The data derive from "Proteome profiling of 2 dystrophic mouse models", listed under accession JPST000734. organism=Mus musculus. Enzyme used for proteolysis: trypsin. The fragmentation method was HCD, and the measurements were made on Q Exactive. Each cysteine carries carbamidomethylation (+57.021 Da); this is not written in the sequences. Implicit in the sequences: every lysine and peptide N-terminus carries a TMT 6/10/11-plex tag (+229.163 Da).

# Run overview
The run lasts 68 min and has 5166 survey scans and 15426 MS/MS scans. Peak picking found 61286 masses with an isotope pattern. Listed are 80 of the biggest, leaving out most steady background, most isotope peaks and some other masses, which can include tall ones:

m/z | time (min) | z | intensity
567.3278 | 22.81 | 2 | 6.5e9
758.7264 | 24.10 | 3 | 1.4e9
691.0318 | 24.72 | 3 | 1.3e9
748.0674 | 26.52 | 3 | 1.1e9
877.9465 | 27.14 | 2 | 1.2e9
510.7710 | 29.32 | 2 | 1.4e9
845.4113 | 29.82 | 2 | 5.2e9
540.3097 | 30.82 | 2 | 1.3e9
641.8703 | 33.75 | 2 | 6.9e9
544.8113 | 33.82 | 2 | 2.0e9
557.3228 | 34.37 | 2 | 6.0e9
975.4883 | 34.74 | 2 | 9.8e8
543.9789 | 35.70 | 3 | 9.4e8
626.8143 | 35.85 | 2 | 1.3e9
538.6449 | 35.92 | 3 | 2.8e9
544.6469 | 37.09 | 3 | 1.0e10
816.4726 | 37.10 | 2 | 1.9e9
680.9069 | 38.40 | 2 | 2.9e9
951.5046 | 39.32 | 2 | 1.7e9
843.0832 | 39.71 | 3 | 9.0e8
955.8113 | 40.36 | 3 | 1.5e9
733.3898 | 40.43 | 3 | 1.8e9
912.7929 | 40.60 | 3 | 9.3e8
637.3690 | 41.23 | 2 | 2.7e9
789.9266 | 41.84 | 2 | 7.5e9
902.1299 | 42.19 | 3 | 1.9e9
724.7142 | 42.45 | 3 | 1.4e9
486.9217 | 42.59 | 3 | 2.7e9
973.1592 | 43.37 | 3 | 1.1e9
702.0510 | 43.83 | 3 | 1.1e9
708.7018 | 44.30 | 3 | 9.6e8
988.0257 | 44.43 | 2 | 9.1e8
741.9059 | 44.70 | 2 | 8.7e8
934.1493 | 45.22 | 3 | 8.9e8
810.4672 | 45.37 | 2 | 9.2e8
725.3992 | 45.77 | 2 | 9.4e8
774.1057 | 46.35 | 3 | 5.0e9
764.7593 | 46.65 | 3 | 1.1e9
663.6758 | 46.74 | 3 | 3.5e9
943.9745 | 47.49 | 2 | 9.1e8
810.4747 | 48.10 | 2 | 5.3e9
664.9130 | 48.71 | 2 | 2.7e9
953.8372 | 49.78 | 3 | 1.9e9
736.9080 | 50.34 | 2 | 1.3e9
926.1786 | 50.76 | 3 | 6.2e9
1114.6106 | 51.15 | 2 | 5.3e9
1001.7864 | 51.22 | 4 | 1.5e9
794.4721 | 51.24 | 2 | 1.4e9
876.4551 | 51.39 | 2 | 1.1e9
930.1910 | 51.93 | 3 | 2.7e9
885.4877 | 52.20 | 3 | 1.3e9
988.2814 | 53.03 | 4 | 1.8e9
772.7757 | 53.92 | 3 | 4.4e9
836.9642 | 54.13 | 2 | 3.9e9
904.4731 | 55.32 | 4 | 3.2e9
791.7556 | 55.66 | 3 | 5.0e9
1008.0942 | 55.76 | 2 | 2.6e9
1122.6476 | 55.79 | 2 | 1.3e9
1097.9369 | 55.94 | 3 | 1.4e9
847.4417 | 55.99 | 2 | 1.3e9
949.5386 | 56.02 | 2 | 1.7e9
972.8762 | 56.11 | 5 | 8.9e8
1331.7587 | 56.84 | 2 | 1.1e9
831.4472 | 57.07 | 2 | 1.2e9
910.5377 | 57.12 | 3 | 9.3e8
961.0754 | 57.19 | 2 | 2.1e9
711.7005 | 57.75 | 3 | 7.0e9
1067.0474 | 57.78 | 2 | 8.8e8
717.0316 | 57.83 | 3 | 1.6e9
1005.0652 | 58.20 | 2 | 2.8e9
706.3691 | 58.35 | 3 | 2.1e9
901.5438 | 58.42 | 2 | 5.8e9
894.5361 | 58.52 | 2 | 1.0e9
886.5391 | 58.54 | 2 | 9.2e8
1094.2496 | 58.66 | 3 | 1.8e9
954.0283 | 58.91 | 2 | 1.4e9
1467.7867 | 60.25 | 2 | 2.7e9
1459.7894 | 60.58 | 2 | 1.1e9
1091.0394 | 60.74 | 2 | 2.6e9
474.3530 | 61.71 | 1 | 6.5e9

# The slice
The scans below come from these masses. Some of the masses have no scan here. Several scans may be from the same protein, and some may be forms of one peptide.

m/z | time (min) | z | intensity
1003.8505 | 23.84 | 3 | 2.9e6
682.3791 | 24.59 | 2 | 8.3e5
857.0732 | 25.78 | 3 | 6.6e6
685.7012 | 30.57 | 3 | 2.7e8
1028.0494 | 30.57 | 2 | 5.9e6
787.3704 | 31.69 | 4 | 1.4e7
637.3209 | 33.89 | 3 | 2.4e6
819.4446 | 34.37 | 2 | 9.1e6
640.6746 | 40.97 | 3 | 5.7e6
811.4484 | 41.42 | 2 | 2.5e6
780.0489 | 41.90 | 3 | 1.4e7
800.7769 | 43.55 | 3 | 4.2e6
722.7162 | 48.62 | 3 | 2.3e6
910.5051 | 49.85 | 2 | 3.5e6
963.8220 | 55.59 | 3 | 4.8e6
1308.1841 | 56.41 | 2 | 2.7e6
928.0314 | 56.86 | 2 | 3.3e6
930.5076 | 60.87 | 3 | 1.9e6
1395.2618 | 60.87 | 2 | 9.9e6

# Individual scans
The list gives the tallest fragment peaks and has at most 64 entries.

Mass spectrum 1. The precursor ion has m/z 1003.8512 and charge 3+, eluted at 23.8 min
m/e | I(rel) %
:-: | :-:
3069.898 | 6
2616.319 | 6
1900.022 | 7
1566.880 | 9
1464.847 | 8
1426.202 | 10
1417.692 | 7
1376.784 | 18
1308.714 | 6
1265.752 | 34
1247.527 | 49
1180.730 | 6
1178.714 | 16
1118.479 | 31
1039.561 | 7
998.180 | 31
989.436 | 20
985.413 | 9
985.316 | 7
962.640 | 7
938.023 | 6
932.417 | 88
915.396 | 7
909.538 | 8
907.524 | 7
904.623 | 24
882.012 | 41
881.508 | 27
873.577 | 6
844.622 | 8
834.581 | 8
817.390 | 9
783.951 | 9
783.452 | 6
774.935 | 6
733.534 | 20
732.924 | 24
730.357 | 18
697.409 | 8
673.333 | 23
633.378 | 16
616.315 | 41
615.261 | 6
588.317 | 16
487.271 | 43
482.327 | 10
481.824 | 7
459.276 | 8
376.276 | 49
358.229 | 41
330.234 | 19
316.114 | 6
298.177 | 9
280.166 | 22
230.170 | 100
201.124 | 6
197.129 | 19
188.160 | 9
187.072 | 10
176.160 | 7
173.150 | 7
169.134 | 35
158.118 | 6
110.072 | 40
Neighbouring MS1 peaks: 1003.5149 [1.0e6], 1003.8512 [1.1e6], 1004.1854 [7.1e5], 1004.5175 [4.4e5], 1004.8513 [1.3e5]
Likeliest peptide: QEEGGSDGEEPVTAQSSEQTKK isolated at M+1
Certainty: 99%
Assigned peaks: int. PV-CO at 169.134, int. EG at 187.072, int. PV at 197.129, int. VT at 201.124, whole tag at 230.170, int. PVT-H2O at 280.166, int. PVT at 298.177, int. EEG at 316.114, a_1 at 330.234, b_1 at 358.229, y_1 at 376.276, a_2 at 459.276, y_4++ at 481.824, y_4++ isotope at 482.327, b_2 at 487.271, a_3 at 588.317, b_3 at 616.315, y_7++ at 633.378, b_4 at 673.333, y_8++ at 697.409, b_5 at 730.357, y_9++ at 732.924, y_2 at 733.534, y_10-NH3++ at 774.935, y_10++ at 783.452, y_10++ isotope at 783.951, b_6 at 817.390, y_3 at 834.581, y_12++ at 881.508, y_12++ isotope at 882.012, b_7-NH3 at 915.396, b_7 at 932.417, y_4 at 962.640, b_8 at 989.436, b_9 at 1118.479, y_6 at 1178.714, b_10 at 1247.527, y_7 at 1265.752, y_8-NH3 at 1376.784, y_9 at 1464.847

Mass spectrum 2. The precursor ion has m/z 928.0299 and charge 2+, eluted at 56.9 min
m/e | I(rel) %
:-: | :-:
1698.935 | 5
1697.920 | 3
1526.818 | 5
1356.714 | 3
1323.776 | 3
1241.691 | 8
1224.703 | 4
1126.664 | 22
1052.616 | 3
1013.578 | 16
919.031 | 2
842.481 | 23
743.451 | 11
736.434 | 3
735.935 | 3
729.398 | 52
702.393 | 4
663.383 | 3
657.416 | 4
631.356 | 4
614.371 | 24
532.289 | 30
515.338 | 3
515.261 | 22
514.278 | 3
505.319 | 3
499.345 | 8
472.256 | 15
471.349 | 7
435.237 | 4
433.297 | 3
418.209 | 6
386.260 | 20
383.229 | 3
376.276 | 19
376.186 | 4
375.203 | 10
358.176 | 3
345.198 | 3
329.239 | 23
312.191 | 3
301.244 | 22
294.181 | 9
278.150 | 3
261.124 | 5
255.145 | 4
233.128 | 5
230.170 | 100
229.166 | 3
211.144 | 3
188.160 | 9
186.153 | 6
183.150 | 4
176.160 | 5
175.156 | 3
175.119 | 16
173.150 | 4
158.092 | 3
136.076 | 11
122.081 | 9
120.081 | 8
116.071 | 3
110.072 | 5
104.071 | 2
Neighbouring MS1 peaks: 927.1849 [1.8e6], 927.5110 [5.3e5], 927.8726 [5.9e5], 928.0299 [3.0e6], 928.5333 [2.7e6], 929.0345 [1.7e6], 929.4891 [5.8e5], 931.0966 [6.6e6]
Likeliest peptide: VGLDDLPLTAVPPYR
Certainty: 99%
Assigned peaks: imm. Y at 136.076, y_1-NH3 at 158.092, y_1 at 175.119, int. LP-CO at 183.150, int. LP at 211.144, whole tag at 230.170, int. PY-CO at 233.128, int. PY at 261.124, int. VPP at 294.181, a_1 at 301.244, int. PLT at 312.191, b_1 at 329.239, int. PPY at 358.176, int. PLTA at 383.229, b_2 at 386.260, y_3-NH3 at 418.209, y_3 at 435.237, a_3 at 471.349, b_3 at 499.345, y_4-H2O at 514.278, y_4-NH3 at 515.261, y_4 at 532.289, b_4 at 614.371, y_5 at 631.356, y_6 at 702.393, b_5 at 729.398, b_6 at 842.481, parent-H2O++ at 919.031, y_9 at 1013.578, b_8 at 1052.616, y_10 at 1126.664, b_10 at 1224.703, y_11 at 1241.691, b_11 at 1323.776, y_12 at 1356.714, y_14 at 1526.818

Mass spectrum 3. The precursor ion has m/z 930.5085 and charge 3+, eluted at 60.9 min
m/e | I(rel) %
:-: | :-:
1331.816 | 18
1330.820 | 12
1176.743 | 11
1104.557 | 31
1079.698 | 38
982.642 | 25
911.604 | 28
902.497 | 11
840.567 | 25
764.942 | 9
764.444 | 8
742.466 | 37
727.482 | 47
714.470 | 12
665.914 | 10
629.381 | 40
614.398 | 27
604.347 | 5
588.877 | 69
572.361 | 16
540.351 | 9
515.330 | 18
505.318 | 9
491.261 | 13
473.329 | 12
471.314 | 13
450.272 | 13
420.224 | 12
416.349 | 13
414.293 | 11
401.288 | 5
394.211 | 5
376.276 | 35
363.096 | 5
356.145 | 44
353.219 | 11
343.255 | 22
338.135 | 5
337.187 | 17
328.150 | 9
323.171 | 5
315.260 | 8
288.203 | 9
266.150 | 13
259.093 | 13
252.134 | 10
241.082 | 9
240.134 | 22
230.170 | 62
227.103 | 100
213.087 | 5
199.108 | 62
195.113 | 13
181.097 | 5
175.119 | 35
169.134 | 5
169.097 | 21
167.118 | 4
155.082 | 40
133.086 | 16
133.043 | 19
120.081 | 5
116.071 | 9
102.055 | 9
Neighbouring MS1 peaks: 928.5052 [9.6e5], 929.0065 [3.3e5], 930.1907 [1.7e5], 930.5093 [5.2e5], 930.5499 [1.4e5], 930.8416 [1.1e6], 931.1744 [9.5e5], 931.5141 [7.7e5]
Likeliest peptide: LAGTGLCSDPEEPGPPAAIIVNLLR
Certainty: 99%
Assigned peaks: imm. E at 102.055, imm. C(cam) at 133.043, int. PG at 155.082, int. PP-CO at 167.118, int. PA at 169.097, y_1 at 175.119, int. PP at 195.113, int. PE-CO at 199.108, int. DP at 213.087, int. PE at 227.103, whole tag at 230.170, int. PAA at 240.134, int. EE-H2O at 241.082, int. PGP at 252.134, int. EE at 259.093, int. PPA at 266.150, y_2 at 288.203, a_1 at 315.260, int. GPPA at 323.171, int. PPAA at 337.187, int. PEE-H2O at 338.135, b_1 at 343.255, int. PAAI at 353.219, int. PEE at 356.145, int. CSD at 363.096, y_3 at 401.288, b_2 at 414.293, int. PGPPA at 420.224, int. PPAAI at 450.272, b_3 at 471.314, int. PGPPAA at 491.261, y_4 at 515.330, y_10++ at 540.351, b_4 at 572.361, y_11++ at 588.877, y_5 at 614.398, b_5 at 629.381, y_13++ at 665.914, a_6 at 714.470, y_6 at 727.482, b_6 at 742.466, y_7 at 840.567, b_7 at 902.497, y_8 at 911.604, y_9 at 982.642, y_10 at 1079.698, b_9 at 1104.557, y_11 at 1176.743, y_13 at 1330.820, y_13 isotope at 1331.816

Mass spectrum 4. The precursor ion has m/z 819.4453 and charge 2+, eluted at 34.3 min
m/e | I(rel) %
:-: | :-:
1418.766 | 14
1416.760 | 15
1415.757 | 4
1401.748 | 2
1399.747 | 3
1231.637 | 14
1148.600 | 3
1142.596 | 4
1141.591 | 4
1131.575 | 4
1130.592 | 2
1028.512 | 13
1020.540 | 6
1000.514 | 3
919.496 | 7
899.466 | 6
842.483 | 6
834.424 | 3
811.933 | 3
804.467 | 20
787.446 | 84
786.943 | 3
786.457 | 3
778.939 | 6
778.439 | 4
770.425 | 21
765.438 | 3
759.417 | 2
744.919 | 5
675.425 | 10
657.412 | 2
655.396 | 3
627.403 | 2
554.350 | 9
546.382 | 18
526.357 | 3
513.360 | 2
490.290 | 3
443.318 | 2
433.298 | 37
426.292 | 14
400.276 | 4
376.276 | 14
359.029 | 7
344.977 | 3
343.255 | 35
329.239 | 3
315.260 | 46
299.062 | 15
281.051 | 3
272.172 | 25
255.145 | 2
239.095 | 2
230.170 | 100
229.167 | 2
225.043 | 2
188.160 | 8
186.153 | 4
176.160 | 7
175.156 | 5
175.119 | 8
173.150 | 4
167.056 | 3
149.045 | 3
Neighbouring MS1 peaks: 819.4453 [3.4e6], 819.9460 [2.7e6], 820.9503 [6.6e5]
Likeliest peptide: IM[Oxidation]QTDEEIGK
Certainty: 99%
Assigned peaks: whole tag at 230.170, a_1 at 315.260, b_1 at 343.255, y_1 at 376.276, b_2-CH4SO at 426.292, y_2 at 433.298, b_2 at 490.290, y_3 at 546.382, b_3-CH4SO at 554.350, b_4-CH4SO at 655.396, y_4-H2O at 657.412, y_4 at 675.425, b_5-CH4SO at 770.425, y_5-H2O at 786.457, y_5-NH3 at 787.446, y_5 at 804.467, b_5 at 834.424, b_6-CH4SO at 899.466, y_6 at 919.496, y_7 at 1020.540, b_7-CH4SO at 1028.512, y_8-H2O at 1130.592, y_8-NH3 at 1131.575, b_8-CH4SO at 1141.591, b_8-CH4SO isotope at 1142.596, y_8 at 1148.600, y_9-CH4SO at 1231.637

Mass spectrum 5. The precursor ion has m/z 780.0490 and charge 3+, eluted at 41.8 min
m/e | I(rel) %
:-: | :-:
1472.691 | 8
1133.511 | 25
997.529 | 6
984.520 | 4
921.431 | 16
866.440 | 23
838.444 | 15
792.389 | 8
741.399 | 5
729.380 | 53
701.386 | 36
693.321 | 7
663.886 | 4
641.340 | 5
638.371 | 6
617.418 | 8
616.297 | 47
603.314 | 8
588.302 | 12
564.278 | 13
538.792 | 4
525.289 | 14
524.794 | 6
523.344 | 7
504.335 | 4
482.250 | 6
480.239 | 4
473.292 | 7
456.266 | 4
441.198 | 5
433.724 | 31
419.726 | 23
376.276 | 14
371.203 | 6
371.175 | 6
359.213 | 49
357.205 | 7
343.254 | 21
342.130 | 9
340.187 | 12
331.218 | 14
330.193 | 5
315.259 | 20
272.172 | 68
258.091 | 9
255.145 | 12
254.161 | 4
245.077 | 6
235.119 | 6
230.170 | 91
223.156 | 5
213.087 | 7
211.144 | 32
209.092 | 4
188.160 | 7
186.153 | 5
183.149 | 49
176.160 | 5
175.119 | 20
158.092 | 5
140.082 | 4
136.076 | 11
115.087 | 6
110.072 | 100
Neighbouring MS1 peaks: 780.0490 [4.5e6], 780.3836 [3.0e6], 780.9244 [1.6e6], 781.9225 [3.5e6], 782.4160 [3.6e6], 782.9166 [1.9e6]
Likeliest peptide: EPCLHPLEPDEVEYEPR
Certainty: 99%
Assigned peaks: imm. H at 110.072, imm. Y at 136.076, y_1-NH3 at 158.092, y_1 at 175.119, int. PL-CO at 183.149, int. PL at 211.144, int. PD at 213.087, whole tag at 230.170, int. HP at 235.119, int. DE at 245.077, y_2-H2O at 254.161, y_2-NH3 at 255.145, int. PC at 258.091, y_2 at 272.172, a_1 at 331.218, int. PLE at 340.187, int. EPD at 342.130, b_1 at 359.213, int. PCL at 371.175, b_5++ at 433.724, int. PDEV at 441.198, b_2 at 456.266, b_6++ at 482.250, b_7++ at 538.792, y_4 at 564.278, a_3 at 588.302, b_8++ at 603.314, b_3 at 616.297, y_5 at 693.321, a_4 at 701.386, b_4 at 729.380, y_6 at 792.389, a_5 at 838.444, b_5 at 866.440, y_7 at 921.431, y_9 at 1133.511, y_12 at 1472.691

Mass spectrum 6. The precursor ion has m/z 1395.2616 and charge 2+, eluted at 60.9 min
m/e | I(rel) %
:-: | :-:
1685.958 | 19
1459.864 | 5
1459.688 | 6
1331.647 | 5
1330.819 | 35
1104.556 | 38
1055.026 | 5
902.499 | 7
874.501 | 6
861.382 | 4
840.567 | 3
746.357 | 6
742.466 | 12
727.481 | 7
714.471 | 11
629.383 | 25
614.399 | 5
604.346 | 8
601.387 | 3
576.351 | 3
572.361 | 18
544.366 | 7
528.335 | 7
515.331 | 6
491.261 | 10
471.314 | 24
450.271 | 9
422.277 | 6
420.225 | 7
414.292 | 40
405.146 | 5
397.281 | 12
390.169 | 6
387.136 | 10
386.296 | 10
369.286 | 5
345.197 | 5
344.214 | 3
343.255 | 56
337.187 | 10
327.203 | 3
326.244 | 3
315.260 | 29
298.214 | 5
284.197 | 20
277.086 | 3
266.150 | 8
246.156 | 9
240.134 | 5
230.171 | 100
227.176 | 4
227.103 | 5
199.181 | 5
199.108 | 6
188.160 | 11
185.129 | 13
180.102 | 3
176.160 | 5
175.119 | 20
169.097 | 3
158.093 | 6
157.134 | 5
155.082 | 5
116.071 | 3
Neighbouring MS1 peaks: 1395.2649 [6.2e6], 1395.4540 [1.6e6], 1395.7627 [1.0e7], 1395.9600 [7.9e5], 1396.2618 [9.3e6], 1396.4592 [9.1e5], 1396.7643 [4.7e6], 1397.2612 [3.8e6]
Same neutral mass as scan 3, at another charge and at about the same time. The peaks in common include that scan's b_7, b_9, y_1, y_4, y_5, y_6, y_7 and y_13.
Likeliest peptide: LAGTGLCSDPEEPGPPAAIIVNLLR
Certainty: 99%
Assigned peaks: int. PG at 155.082, int. AI-CO at 157.134, y_1-NH3 at 158.093, int. PA at 169.097, y_1 at 175.119, int. AI at 185.129, int. PE-CO at 199.108, int. II-CO at 199.181, int. PE at 227.103, int. II at 227.176, whole tag at 230.171, int. PAA at 240.134, int. PPA at 266.150, int. AII at 298.214, a_1 at 315.260, int. IIV at 326.244, int. IVN at 327.203, int. PPAA at 337.187, b_1 at 343.255, a_2 at 386.296, int. AIIV at 397.281, b_2 at 414.292, int. PGPPA at 420.225, int. PPAAI at 450.271, b_3 at 471.314, int. PGPPAA at 491.261, y_4 at 515.331, a_4 at 544.366, b_4 at 572.361, a_5 at 601.387, y_5 at 614.399, b_5 at 629.383, a_6 at 714.471, y_6 at 727.481, b_6 at 742.466, y_7 at 840.567, a_7 at 874.501, b_7 at 902.499, b_9 at 1104.556, y_13 at 1330.819, b_12 at 1459.688, y_14 at 1459.864, y_16 at 1685.958

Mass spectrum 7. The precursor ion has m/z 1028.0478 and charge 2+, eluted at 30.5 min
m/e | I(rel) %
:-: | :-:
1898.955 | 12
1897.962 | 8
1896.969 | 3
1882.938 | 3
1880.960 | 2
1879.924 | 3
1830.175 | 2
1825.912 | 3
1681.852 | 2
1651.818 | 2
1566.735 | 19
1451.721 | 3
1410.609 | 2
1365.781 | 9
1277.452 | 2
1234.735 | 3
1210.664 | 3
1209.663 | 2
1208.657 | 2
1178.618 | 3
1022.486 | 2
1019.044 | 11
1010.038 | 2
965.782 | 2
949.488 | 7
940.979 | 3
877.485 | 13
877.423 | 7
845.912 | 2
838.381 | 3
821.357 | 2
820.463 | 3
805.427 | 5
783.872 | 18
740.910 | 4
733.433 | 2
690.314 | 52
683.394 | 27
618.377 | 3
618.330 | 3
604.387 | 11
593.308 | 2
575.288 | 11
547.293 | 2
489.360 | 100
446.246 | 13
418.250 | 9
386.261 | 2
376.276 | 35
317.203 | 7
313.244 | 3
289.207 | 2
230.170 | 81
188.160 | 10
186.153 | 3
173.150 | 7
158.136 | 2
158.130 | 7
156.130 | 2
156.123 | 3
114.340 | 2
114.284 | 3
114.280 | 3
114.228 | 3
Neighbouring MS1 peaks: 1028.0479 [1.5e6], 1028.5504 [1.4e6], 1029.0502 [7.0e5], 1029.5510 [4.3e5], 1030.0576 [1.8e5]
Likeliest peptide: SEEDMKGSEDLK
Certainty: 99%
Assigned peaks: whole tag at 230.170, a_1 at 289.207, b_1 at 317.203, y_1 at 376.276, a_2 at 418.250, b_2 at 446.246, y_2 at 489.360, a_3 at 547.293, b_3 at 575.288, y_3 at 604.387, y_8++ at 683.394, b_4 at 690.314, y_4 at 733.433, y_9++ at 740.910, b_10++ at 783.872, y_10++ at 805.427, y_5 at 820.463, b_5 at 821.357, y_6 at 877.485, parent-H2O++ at 1019.044, b_6 at 1178.618, y_7 at 1234.735, y_8 at 1365.781, b_9 at 1451.721, b_10 at 1566.735

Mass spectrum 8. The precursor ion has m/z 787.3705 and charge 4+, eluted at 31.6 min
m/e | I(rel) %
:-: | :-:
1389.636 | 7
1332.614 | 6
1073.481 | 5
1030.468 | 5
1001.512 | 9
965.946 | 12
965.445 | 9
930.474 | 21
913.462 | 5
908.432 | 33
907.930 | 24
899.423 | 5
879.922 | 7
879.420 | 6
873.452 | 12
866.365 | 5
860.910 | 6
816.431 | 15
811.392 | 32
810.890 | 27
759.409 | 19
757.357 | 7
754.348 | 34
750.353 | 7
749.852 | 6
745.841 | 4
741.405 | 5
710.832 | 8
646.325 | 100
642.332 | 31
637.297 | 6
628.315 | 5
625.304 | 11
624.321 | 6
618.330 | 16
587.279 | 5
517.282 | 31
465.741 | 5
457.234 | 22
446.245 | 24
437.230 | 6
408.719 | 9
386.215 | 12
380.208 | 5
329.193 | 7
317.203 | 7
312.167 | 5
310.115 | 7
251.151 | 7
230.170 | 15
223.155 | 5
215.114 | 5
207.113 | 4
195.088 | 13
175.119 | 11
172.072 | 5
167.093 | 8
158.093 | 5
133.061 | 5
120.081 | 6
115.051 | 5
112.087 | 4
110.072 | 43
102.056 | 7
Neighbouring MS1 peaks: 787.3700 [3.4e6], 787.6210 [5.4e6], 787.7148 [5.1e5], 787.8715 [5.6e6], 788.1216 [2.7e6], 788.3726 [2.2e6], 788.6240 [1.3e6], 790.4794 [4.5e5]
Likeliest peptide: SEAELGGGASEDGHLSFTGSDRDQQGPGR
Certainty: 99%
Assigned peaks: imm. E at 102.056, imm. H at 110.072, imm. R-NH3 at 112.087, int. GG at 115.051, imm. F at 120.081, y_1-NH3 at 158.093, int. GH-CO at 167.093, int. GGG at 172.072, y_1 at 175.119, int. GH at 195.088, y_2-NH3 at 215.114, int. HL-CO at 223.155, whole tag at 230.170, int. HL at 251.151, int. DGH at 310.115, y_3-NH3 at 312.167, b_1 at 317.203, y_3 at 329.193, y_4 at 386.215, b_2 at 446.245, y_8++ at 457.234, b_3 at 517.282, a_4 at 618.330, y_6-NH3 at 625.304, b_4-H2O at 628.315, y_12++ at 637.297, y_6 at 642.332, b_4 at 646.325, y_13++ at 710.832, b_5-H2O at 741.405, y_14-NH3++ at 745.841, y_14++ at 754.348, y_7 at 757.357, b_5 at 759.409, y_15++ at 810.890, b_15-H2O++ at 811.392, b_6 at 816.431, b_7 at 873.452, y_16++ at 879.420, y_16++ isotope at 879.922, y_17-NH3++ at 899.423, y_17++ at 907.930, y_17++ isotope at 908.432, y_8 at 913.462, b_8 at 930.474, y_18++ at 965.445, y_18++ isotope at 965.946, b_9 at 1001.512, y_20++ at 1073.481, b_12 at 1332.614, b_13 at 1389.636

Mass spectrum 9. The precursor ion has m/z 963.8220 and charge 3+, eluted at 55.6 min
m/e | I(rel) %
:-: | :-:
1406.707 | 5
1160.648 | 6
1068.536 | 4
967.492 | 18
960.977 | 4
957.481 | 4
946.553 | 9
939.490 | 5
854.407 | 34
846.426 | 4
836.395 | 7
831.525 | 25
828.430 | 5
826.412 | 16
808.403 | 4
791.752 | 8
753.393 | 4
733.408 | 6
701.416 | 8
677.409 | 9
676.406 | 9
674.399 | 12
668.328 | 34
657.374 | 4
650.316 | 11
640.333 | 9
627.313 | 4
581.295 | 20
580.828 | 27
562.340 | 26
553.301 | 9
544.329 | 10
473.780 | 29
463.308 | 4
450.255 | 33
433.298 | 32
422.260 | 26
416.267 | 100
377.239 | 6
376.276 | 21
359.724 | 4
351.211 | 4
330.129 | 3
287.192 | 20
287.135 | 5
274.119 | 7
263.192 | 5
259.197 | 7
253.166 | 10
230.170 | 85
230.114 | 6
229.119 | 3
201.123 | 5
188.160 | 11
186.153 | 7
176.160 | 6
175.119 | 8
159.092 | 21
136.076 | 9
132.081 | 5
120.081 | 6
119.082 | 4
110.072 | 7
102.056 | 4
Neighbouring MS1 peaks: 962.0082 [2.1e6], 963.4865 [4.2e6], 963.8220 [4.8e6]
Likeliest peptide: GYMSWITQGEVMDVDDLREGK isolated at M+2
Certainty: 99%
Assigned peaks: imm. E at 102.056, imm. Y at 136.076, imm. W at 159.092, int. EV-CO at 201.123, int. EV at 229.119, int. TQ at 230.114, whole tag at 230.170, a_1 at 259.197, int. SW at 274.119, int. TQG at 287.135, b_1 at 287.192, int. DVD at 330.129, y_4-NH3++ at 351.211, y_4++ at 359.724, y_1 at 376.276, y_5++ at 416.267, a_2 at 422.260, y_2 at 433.298, b_2 at 450.255, y_6++ at 473.780, y_3-H2O at 544.329, a_3 at 553.301, y_3 at 562.340, y_8++ at 580.828, b_3 at 581.295, a_4 at 640.333, b_4-H2O at 650.316, b_4 at 668.328, y_4-NH3 at 701.416, y_11++ at 753.393, a_5 at 826.412, y_5 at 831.525, b_5-H2O at 836.395, y_13++ at 846.426, b_5 at 854.407, a_6 at 939.490, y_6 at 946.553, parent-NH3+++ at 957.481, y_15++ at 960.977, b_6 at 967.492, b_7 at 1068.536, y_8 at 1160.648, y_10 at 1406.707

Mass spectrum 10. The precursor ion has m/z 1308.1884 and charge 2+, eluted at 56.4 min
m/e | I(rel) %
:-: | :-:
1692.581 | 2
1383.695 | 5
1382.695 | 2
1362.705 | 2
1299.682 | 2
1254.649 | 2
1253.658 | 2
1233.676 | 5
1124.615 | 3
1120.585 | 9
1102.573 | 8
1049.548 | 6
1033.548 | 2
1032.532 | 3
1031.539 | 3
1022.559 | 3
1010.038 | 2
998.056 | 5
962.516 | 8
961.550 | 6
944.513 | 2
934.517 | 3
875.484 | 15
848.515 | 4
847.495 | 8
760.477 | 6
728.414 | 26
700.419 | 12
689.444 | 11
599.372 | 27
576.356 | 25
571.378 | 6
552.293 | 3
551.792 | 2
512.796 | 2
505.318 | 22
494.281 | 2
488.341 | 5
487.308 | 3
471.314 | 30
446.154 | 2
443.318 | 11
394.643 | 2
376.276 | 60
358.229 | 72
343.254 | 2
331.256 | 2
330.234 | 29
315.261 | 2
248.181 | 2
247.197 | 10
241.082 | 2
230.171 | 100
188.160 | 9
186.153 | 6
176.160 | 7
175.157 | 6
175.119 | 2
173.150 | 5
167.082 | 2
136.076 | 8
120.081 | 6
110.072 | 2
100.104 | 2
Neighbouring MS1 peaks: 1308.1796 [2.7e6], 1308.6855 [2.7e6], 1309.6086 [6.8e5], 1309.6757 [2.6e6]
Likeliest peptide: QLQEFSSAIEEYNSALAEK
Certainty: 99%
Assigned peaks: imm. F at 120.081, imm. Y at 136.076, whole tag at 230.171, a_1 at 330.234, b_1 at 358.229, y_1 at 376.276, a_2 at 443.318, b_2 at 471.314, y_2-H2O at 487.308, y_2 at 505.318, a_3 at 571.378, y_3 at 576.356, b_3 at 599.372, y_4 at 689.444, a_4 at 700.419, b_4 at 728.414, y_5 at 760.477, b_5 at 875.484, a_6 at 934.517, b_6-H2O at 944.513, y_7 at 961.550, b_6 at 962.516, b_7-H2O at 1031.539, b_7 at 1049.548, b_8-H2O at 1102.573, b_8 at 1120.585, y_8 at 1124.615, b_9 at 1233.676, y_9 at 1253.658, parent-NH3++ at 1299.682, b_10 at 1362.705, y_10 at 1382.695

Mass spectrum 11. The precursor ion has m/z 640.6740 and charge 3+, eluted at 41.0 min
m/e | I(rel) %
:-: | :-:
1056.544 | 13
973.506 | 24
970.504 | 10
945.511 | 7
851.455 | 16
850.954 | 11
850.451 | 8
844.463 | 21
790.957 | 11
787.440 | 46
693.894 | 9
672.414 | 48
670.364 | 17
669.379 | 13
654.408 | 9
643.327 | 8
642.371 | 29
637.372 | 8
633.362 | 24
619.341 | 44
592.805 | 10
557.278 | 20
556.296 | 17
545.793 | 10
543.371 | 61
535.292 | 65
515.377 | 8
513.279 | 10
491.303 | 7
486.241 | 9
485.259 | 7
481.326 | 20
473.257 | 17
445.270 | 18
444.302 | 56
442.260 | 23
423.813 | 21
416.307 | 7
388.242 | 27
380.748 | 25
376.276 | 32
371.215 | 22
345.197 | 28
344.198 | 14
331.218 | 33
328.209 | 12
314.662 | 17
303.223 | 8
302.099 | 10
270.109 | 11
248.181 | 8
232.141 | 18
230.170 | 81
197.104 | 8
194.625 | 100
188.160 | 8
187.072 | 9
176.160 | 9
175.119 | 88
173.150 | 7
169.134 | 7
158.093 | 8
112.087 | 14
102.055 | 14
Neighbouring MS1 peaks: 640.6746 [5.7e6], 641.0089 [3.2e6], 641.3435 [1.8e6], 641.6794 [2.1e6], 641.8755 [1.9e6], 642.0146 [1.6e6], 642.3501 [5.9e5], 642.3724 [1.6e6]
Likeliest peptide: TLVEN[Deamidated]GEM[Oxidation]ILADGRR
Certainty: 98%
Assigned peaks: imm. E at 102.055, imm. R-NH3 at 112.087, y_1-NH3 at 158.093, y_1 at 175.119, int. GE at 187.072, y_3++ at 194.625, whole tag at 230.170, int. EN[Deamidated]G at 302.099, a_1 at 303.223, b_1 at 331.218, y_6++ at 344.198, y_3-NH3 at 371.215, y_3 at 388.242, a_2 at 416.307, b_2 at 444.302, y_4-H2O at 485.259, y_4-NH3 at 486.241, a_3 at 515.377, b_3 at 543.371, y_5-H2O at 556.296, y_5-NH3 at 557.278, parent-CH4SO+++ at 619.341, b_4-H2O at 654.408, y_6-H2O at 669.379, y_6-NH3 at 670.364, b_4 at 672.414, b_5 at 787.440, b_6 at 844.463, a_7 at 945.511, b_7 at 973.506, b_8-CH4SO at 1056.544

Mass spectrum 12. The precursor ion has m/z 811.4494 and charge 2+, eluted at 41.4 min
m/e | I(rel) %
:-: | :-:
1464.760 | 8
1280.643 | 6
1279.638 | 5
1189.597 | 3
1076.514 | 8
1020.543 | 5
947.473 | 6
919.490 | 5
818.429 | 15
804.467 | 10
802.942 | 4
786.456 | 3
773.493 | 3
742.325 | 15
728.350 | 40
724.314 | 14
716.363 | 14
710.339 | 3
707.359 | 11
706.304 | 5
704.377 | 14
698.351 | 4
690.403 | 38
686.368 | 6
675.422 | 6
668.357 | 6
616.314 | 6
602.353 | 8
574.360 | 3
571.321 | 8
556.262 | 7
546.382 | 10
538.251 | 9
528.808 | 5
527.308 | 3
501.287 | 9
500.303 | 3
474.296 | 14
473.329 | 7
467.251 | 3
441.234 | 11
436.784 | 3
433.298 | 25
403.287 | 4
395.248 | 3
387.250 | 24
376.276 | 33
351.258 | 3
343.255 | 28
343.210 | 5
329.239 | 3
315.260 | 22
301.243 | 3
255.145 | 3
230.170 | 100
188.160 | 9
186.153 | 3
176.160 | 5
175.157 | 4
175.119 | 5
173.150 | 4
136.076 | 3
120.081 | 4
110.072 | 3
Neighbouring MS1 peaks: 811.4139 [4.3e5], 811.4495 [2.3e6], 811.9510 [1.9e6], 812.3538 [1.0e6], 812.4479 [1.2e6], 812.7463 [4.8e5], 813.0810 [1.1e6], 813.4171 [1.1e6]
Compared with scan 4, this peptide measures about 15.99 Da lighter. Recurring here: scan 4's b_1, y_1, y_2, y_3, y_4, y_5, y_6 and y_7. Shifted by that mass: scan 4's b_2 to 474.296, b_5 to 818.429.
Likeliest peptide: IMQTDEEIGK
Certainty: 99%
Assigned peaks: whole tag at 230.170, a_1 at 315.260, b_1 at 343.255, y_1 at 376.276, y_2 at 433.298, b_2 at 474.296, y_3 at 546.382, a_3 at 574.360, b_3 at 602.353, y_4 at 675.422, y_5-H2O at 786.456, parent-NH3++ at 802.942, y_5 at 804.467, b_5 at 818.429, y_6 at 919.490, b_6 at 947.473, y_7 at 1020.543, b_7 at 1076.514, b_8 at 1189.597, y_9 at 1279.638, y_9 isotope at 1280.643

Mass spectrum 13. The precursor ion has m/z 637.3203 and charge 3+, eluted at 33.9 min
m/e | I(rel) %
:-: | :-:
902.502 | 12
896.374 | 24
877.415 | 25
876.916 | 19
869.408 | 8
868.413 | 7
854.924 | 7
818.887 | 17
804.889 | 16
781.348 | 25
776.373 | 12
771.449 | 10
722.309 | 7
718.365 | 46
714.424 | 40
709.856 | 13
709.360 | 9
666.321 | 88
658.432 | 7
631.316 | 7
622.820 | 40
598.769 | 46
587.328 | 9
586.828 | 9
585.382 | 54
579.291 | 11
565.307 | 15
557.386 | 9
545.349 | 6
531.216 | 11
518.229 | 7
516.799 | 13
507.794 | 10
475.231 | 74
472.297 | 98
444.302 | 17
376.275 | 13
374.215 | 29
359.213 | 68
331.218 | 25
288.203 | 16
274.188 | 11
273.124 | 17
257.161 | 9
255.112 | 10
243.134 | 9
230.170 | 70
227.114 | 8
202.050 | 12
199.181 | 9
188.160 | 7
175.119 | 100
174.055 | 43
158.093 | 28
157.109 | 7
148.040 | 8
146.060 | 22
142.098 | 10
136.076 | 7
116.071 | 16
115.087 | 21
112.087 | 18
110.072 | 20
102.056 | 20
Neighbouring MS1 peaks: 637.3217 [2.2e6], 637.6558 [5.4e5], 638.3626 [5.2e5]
Likeliest peptide: ELIEGSRDDSSW[Dioxidation]VR
Certainty: 90%
Assigned peaks: imm. E at 102.056, imm. R-NH3 at 112.087, y_1-H2O at 157.109, y_1-NH3 at 158.093, y_1 at 175.119, whole tag at 230.170, int. IE at 243.134, y_2-NH3 at 257.161, y_2 at 274.188, a_1 at 331.218, b_1 at 359.213, a_2 at 444.302, b_2 at 472.297, y_3-NH3 at 475.231, b_7++ at 507.794, y_8-NH3++ at 518.229, a_3 at 557.386, b_8++ at 565.307, y_4 at 579.291, b_3 at 585.382, y_10++ at 598.769, b_9++ at 622.820, parent-H2O+++ at 631.316, y_5 at 666.321, b_11++ at 709.856, b_4 at 714.424, b_5 at 771.449, y_13++ at 776.373, y_6 at 781.348, b_12++ at 818.887, y_7 at 896.374

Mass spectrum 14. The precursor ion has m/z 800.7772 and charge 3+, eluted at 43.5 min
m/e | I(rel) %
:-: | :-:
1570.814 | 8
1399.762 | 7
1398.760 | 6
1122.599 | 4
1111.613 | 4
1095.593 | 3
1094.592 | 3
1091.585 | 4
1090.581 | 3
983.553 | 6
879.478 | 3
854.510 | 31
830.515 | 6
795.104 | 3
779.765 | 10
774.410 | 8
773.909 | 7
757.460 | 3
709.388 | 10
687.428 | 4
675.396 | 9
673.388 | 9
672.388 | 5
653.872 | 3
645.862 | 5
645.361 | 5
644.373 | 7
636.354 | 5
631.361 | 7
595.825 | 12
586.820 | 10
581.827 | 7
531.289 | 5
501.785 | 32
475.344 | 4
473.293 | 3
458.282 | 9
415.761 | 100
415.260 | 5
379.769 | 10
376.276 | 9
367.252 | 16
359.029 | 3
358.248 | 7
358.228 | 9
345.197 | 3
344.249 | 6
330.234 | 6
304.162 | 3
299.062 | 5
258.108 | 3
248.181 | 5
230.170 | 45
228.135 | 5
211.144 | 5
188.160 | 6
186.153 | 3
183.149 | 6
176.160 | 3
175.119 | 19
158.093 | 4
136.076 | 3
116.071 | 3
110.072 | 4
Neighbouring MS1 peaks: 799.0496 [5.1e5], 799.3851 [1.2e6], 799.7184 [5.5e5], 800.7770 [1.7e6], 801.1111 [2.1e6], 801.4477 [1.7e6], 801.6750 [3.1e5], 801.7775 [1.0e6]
Likeliest peptide: QKN[Deamidated]GDTSVQEPLLNLER
Certainty: 99%
Assigned peaks: y_1-NH3 at 158.093, y_1 at 175.119, int. PL-CO at 183.149, int. PL at 211.144, int. VQ at 228.135, whole tag at 230.170, int. QE at 258.108, y_2 at 304.162, a_1 at 330.234, b_1 at 358.228, b_2++ at 358.248, b_3++ at 415.761, int. KN[Deamidated] at 473.293, b_5++ at 501.785, y_4 at 531.289, b_7-H2O++ at 586.820, b_7++ at 595.825, b_8-H2O++ at 636.354, y_5 at 644.373, b_8++ at 645.361, b_8++ isotope at 645.862, b_9++ at 709.388, y_6 at 757.460, b_10++ at 773.909, b_10++ isotope at 774.410, parent-NH3+++ at 795.104, b_3 at 830.515, y_7 at 854.510, y_8 at 983.553, y_9-NH3 at 1094.592, y_9-NH3 isotope at 1095.593, y_9 at 1111.613, y_12 at 1398.760, b_9-H2O at 1399.762, y_14 at 1570.814

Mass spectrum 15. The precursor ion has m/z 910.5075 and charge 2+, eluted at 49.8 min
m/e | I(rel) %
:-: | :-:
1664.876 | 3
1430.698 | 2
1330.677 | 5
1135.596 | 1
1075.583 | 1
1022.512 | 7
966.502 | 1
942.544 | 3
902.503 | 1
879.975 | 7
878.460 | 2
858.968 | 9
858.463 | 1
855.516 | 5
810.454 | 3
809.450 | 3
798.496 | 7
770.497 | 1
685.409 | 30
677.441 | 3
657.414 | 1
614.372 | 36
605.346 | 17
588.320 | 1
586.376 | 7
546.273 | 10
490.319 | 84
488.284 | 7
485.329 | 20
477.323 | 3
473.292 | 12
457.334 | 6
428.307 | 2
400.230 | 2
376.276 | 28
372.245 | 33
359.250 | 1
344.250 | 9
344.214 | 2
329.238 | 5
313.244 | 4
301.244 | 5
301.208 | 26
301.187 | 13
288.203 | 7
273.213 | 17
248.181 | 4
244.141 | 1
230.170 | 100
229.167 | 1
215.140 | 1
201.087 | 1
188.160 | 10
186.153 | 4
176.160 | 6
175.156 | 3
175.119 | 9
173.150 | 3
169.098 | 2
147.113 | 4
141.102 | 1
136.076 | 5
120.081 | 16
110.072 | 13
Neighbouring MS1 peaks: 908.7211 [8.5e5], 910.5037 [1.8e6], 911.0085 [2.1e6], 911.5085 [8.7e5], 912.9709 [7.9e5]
Likeliest peptide: AALEALGSCLN[Deamidated]NK
Certainty: 99%
Assigned peaks: int. EA at 201.087, whole tag at 230.170, a_1 at 273.213, b_1 at 301.208, a_2 at 344.250, y_1-NH3 at 359.250, b_2 at 372.245, y_1 at 376.276, a_3 at 457.334, y_2-NH3 at 473.292, b_3 at 485.329, y_2 at 490.319, a_4 at 586.376, y_3-NH3 at 588.320, y_3 at 605.346, b_4 at 614.372, a_5 at 657.414, b_5 at 685.409, a_6 at 770.497, b_6 at 798.496, b_7 at 855.516, y_5 at 878.460, b_8 at 942.544, y_7 at 1022.512, y_8 at 1135.596, b_11 at 1330.677

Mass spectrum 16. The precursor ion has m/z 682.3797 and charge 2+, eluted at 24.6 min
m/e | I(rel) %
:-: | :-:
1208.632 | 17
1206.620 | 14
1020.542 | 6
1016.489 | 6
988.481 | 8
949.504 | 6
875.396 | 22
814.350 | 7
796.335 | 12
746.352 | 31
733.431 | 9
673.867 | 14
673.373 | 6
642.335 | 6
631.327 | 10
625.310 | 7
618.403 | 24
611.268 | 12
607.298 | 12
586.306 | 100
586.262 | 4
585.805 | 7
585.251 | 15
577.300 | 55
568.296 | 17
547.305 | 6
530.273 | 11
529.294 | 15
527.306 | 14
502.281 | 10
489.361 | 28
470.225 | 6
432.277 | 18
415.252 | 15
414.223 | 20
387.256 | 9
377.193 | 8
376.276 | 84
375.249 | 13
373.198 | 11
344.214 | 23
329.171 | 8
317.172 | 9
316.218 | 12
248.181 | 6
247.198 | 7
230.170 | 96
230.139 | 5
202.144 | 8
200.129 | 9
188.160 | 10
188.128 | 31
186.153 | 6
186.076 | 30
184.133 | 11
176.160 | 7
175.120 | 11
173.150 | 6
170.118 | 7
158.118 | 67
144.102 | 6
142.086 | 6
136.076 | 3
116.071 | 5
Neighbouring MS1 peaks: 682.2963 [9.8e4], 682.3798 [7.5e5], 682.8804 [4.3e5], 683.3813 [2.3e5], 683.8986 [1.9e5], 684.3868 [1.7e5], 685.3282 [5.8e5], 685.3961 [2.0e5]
Likeliest peptide: NASEDEIK
Certainty: 99%
Assigned peaks: whole tag at 230.170, a_1 at 316.218, b_1 at 344.214, y_1 at 376.276, a_2 at 387.256, b_2 at 415.252, y_2 at 489.361, b_3 at 502.281, y_3 at 618.403, b_4 at 631.327, parent-H2O++ at 673.373, parent-NH3++ at 673.867, y_4 at 733.431, b_5 at 746.352, b_6 at 875.396, y_6 at 949.504, b_7 at 988.481, y_7 at 1020.542

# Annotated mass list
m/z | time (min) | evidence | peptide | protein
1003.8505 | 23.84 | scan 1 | QEEGGSDGEEPVTAQSSEQTKK isolated at M+1 | Dst
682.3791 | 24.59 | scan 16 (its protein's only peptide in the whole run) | NASEDEIK | Dnajc7 (rests on one peptide)
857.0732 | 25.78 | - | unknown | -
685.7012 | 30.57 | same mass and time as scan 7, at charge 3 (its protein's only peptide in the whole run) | SEEDMKGSEDLK | Mb (rests on one peptide)
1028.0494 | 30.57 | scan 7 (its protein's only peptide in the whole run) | SEEDMKGSEDLK | Mb (rests on one peptide)
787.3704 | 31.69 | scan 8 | SEAELGGGASEDGHLSFTGSDRDQQGPGR | Dst
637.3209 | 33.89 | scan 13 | ELIEGSRDDSSW[Dioxidation]VR | Dst
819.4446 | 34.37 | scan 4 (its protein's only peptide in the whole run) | IM[Oxidation]QTDEEIGK | Drap1 (rests on one peptide)
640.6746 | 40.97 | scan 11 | TLVEN[Deamidated]GEM[Oxidation]ILADGRR | Vwa8
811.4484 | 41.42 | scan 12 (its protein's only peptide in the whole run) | IMQTDEEIGK | Drap1 (rests on one peptide)
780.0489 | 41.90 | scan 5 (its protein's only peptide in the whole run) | EPCLHPLEPDEVEYEPR | Lnpep (rests on one peptide)
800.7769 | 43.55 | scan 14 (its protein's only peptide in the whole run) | QKN[Deamidated]GDTSVQEPLLNLER | Mrps34 (rests on one peptide)
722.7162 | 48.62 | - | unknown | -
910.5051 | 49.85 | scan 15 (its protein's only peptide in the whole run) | AALEALGSCLN[Deamidated]NK | Shmt2 (rests on one peptide)
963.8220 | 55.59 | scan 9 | GYMSWITQGEVMDVDDLREGK isolated at M+2 | Cacna1s
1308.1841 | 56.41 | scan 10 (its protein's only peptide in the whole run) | QLQEFSSAIEEYNSALAEK | Zw10 (rests on one peptide)
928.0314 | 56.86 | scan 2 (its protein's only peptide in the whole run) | VGLDDLPLTAVPPYR | Ttc7b (rests on one peptide)
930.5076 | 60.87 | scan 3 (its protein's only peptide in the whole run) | LAGTGLCSDPEEPGPPAAIIVNLLR | Nlrx1 (rests on one peptide)
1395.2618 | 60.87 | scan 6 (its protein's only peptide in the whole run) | LAGTGLCSDPEEPGPPAAIIVNLLR | Nlrx1 (rests on one peptide)

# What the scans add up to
- Scans 1, 8 and 13: 3 peptides of Dystonin (Dst, Q91ZU6). These scans cover residues 1965-1986, 2730-2758 and 6702-6715 of its 7393 residues.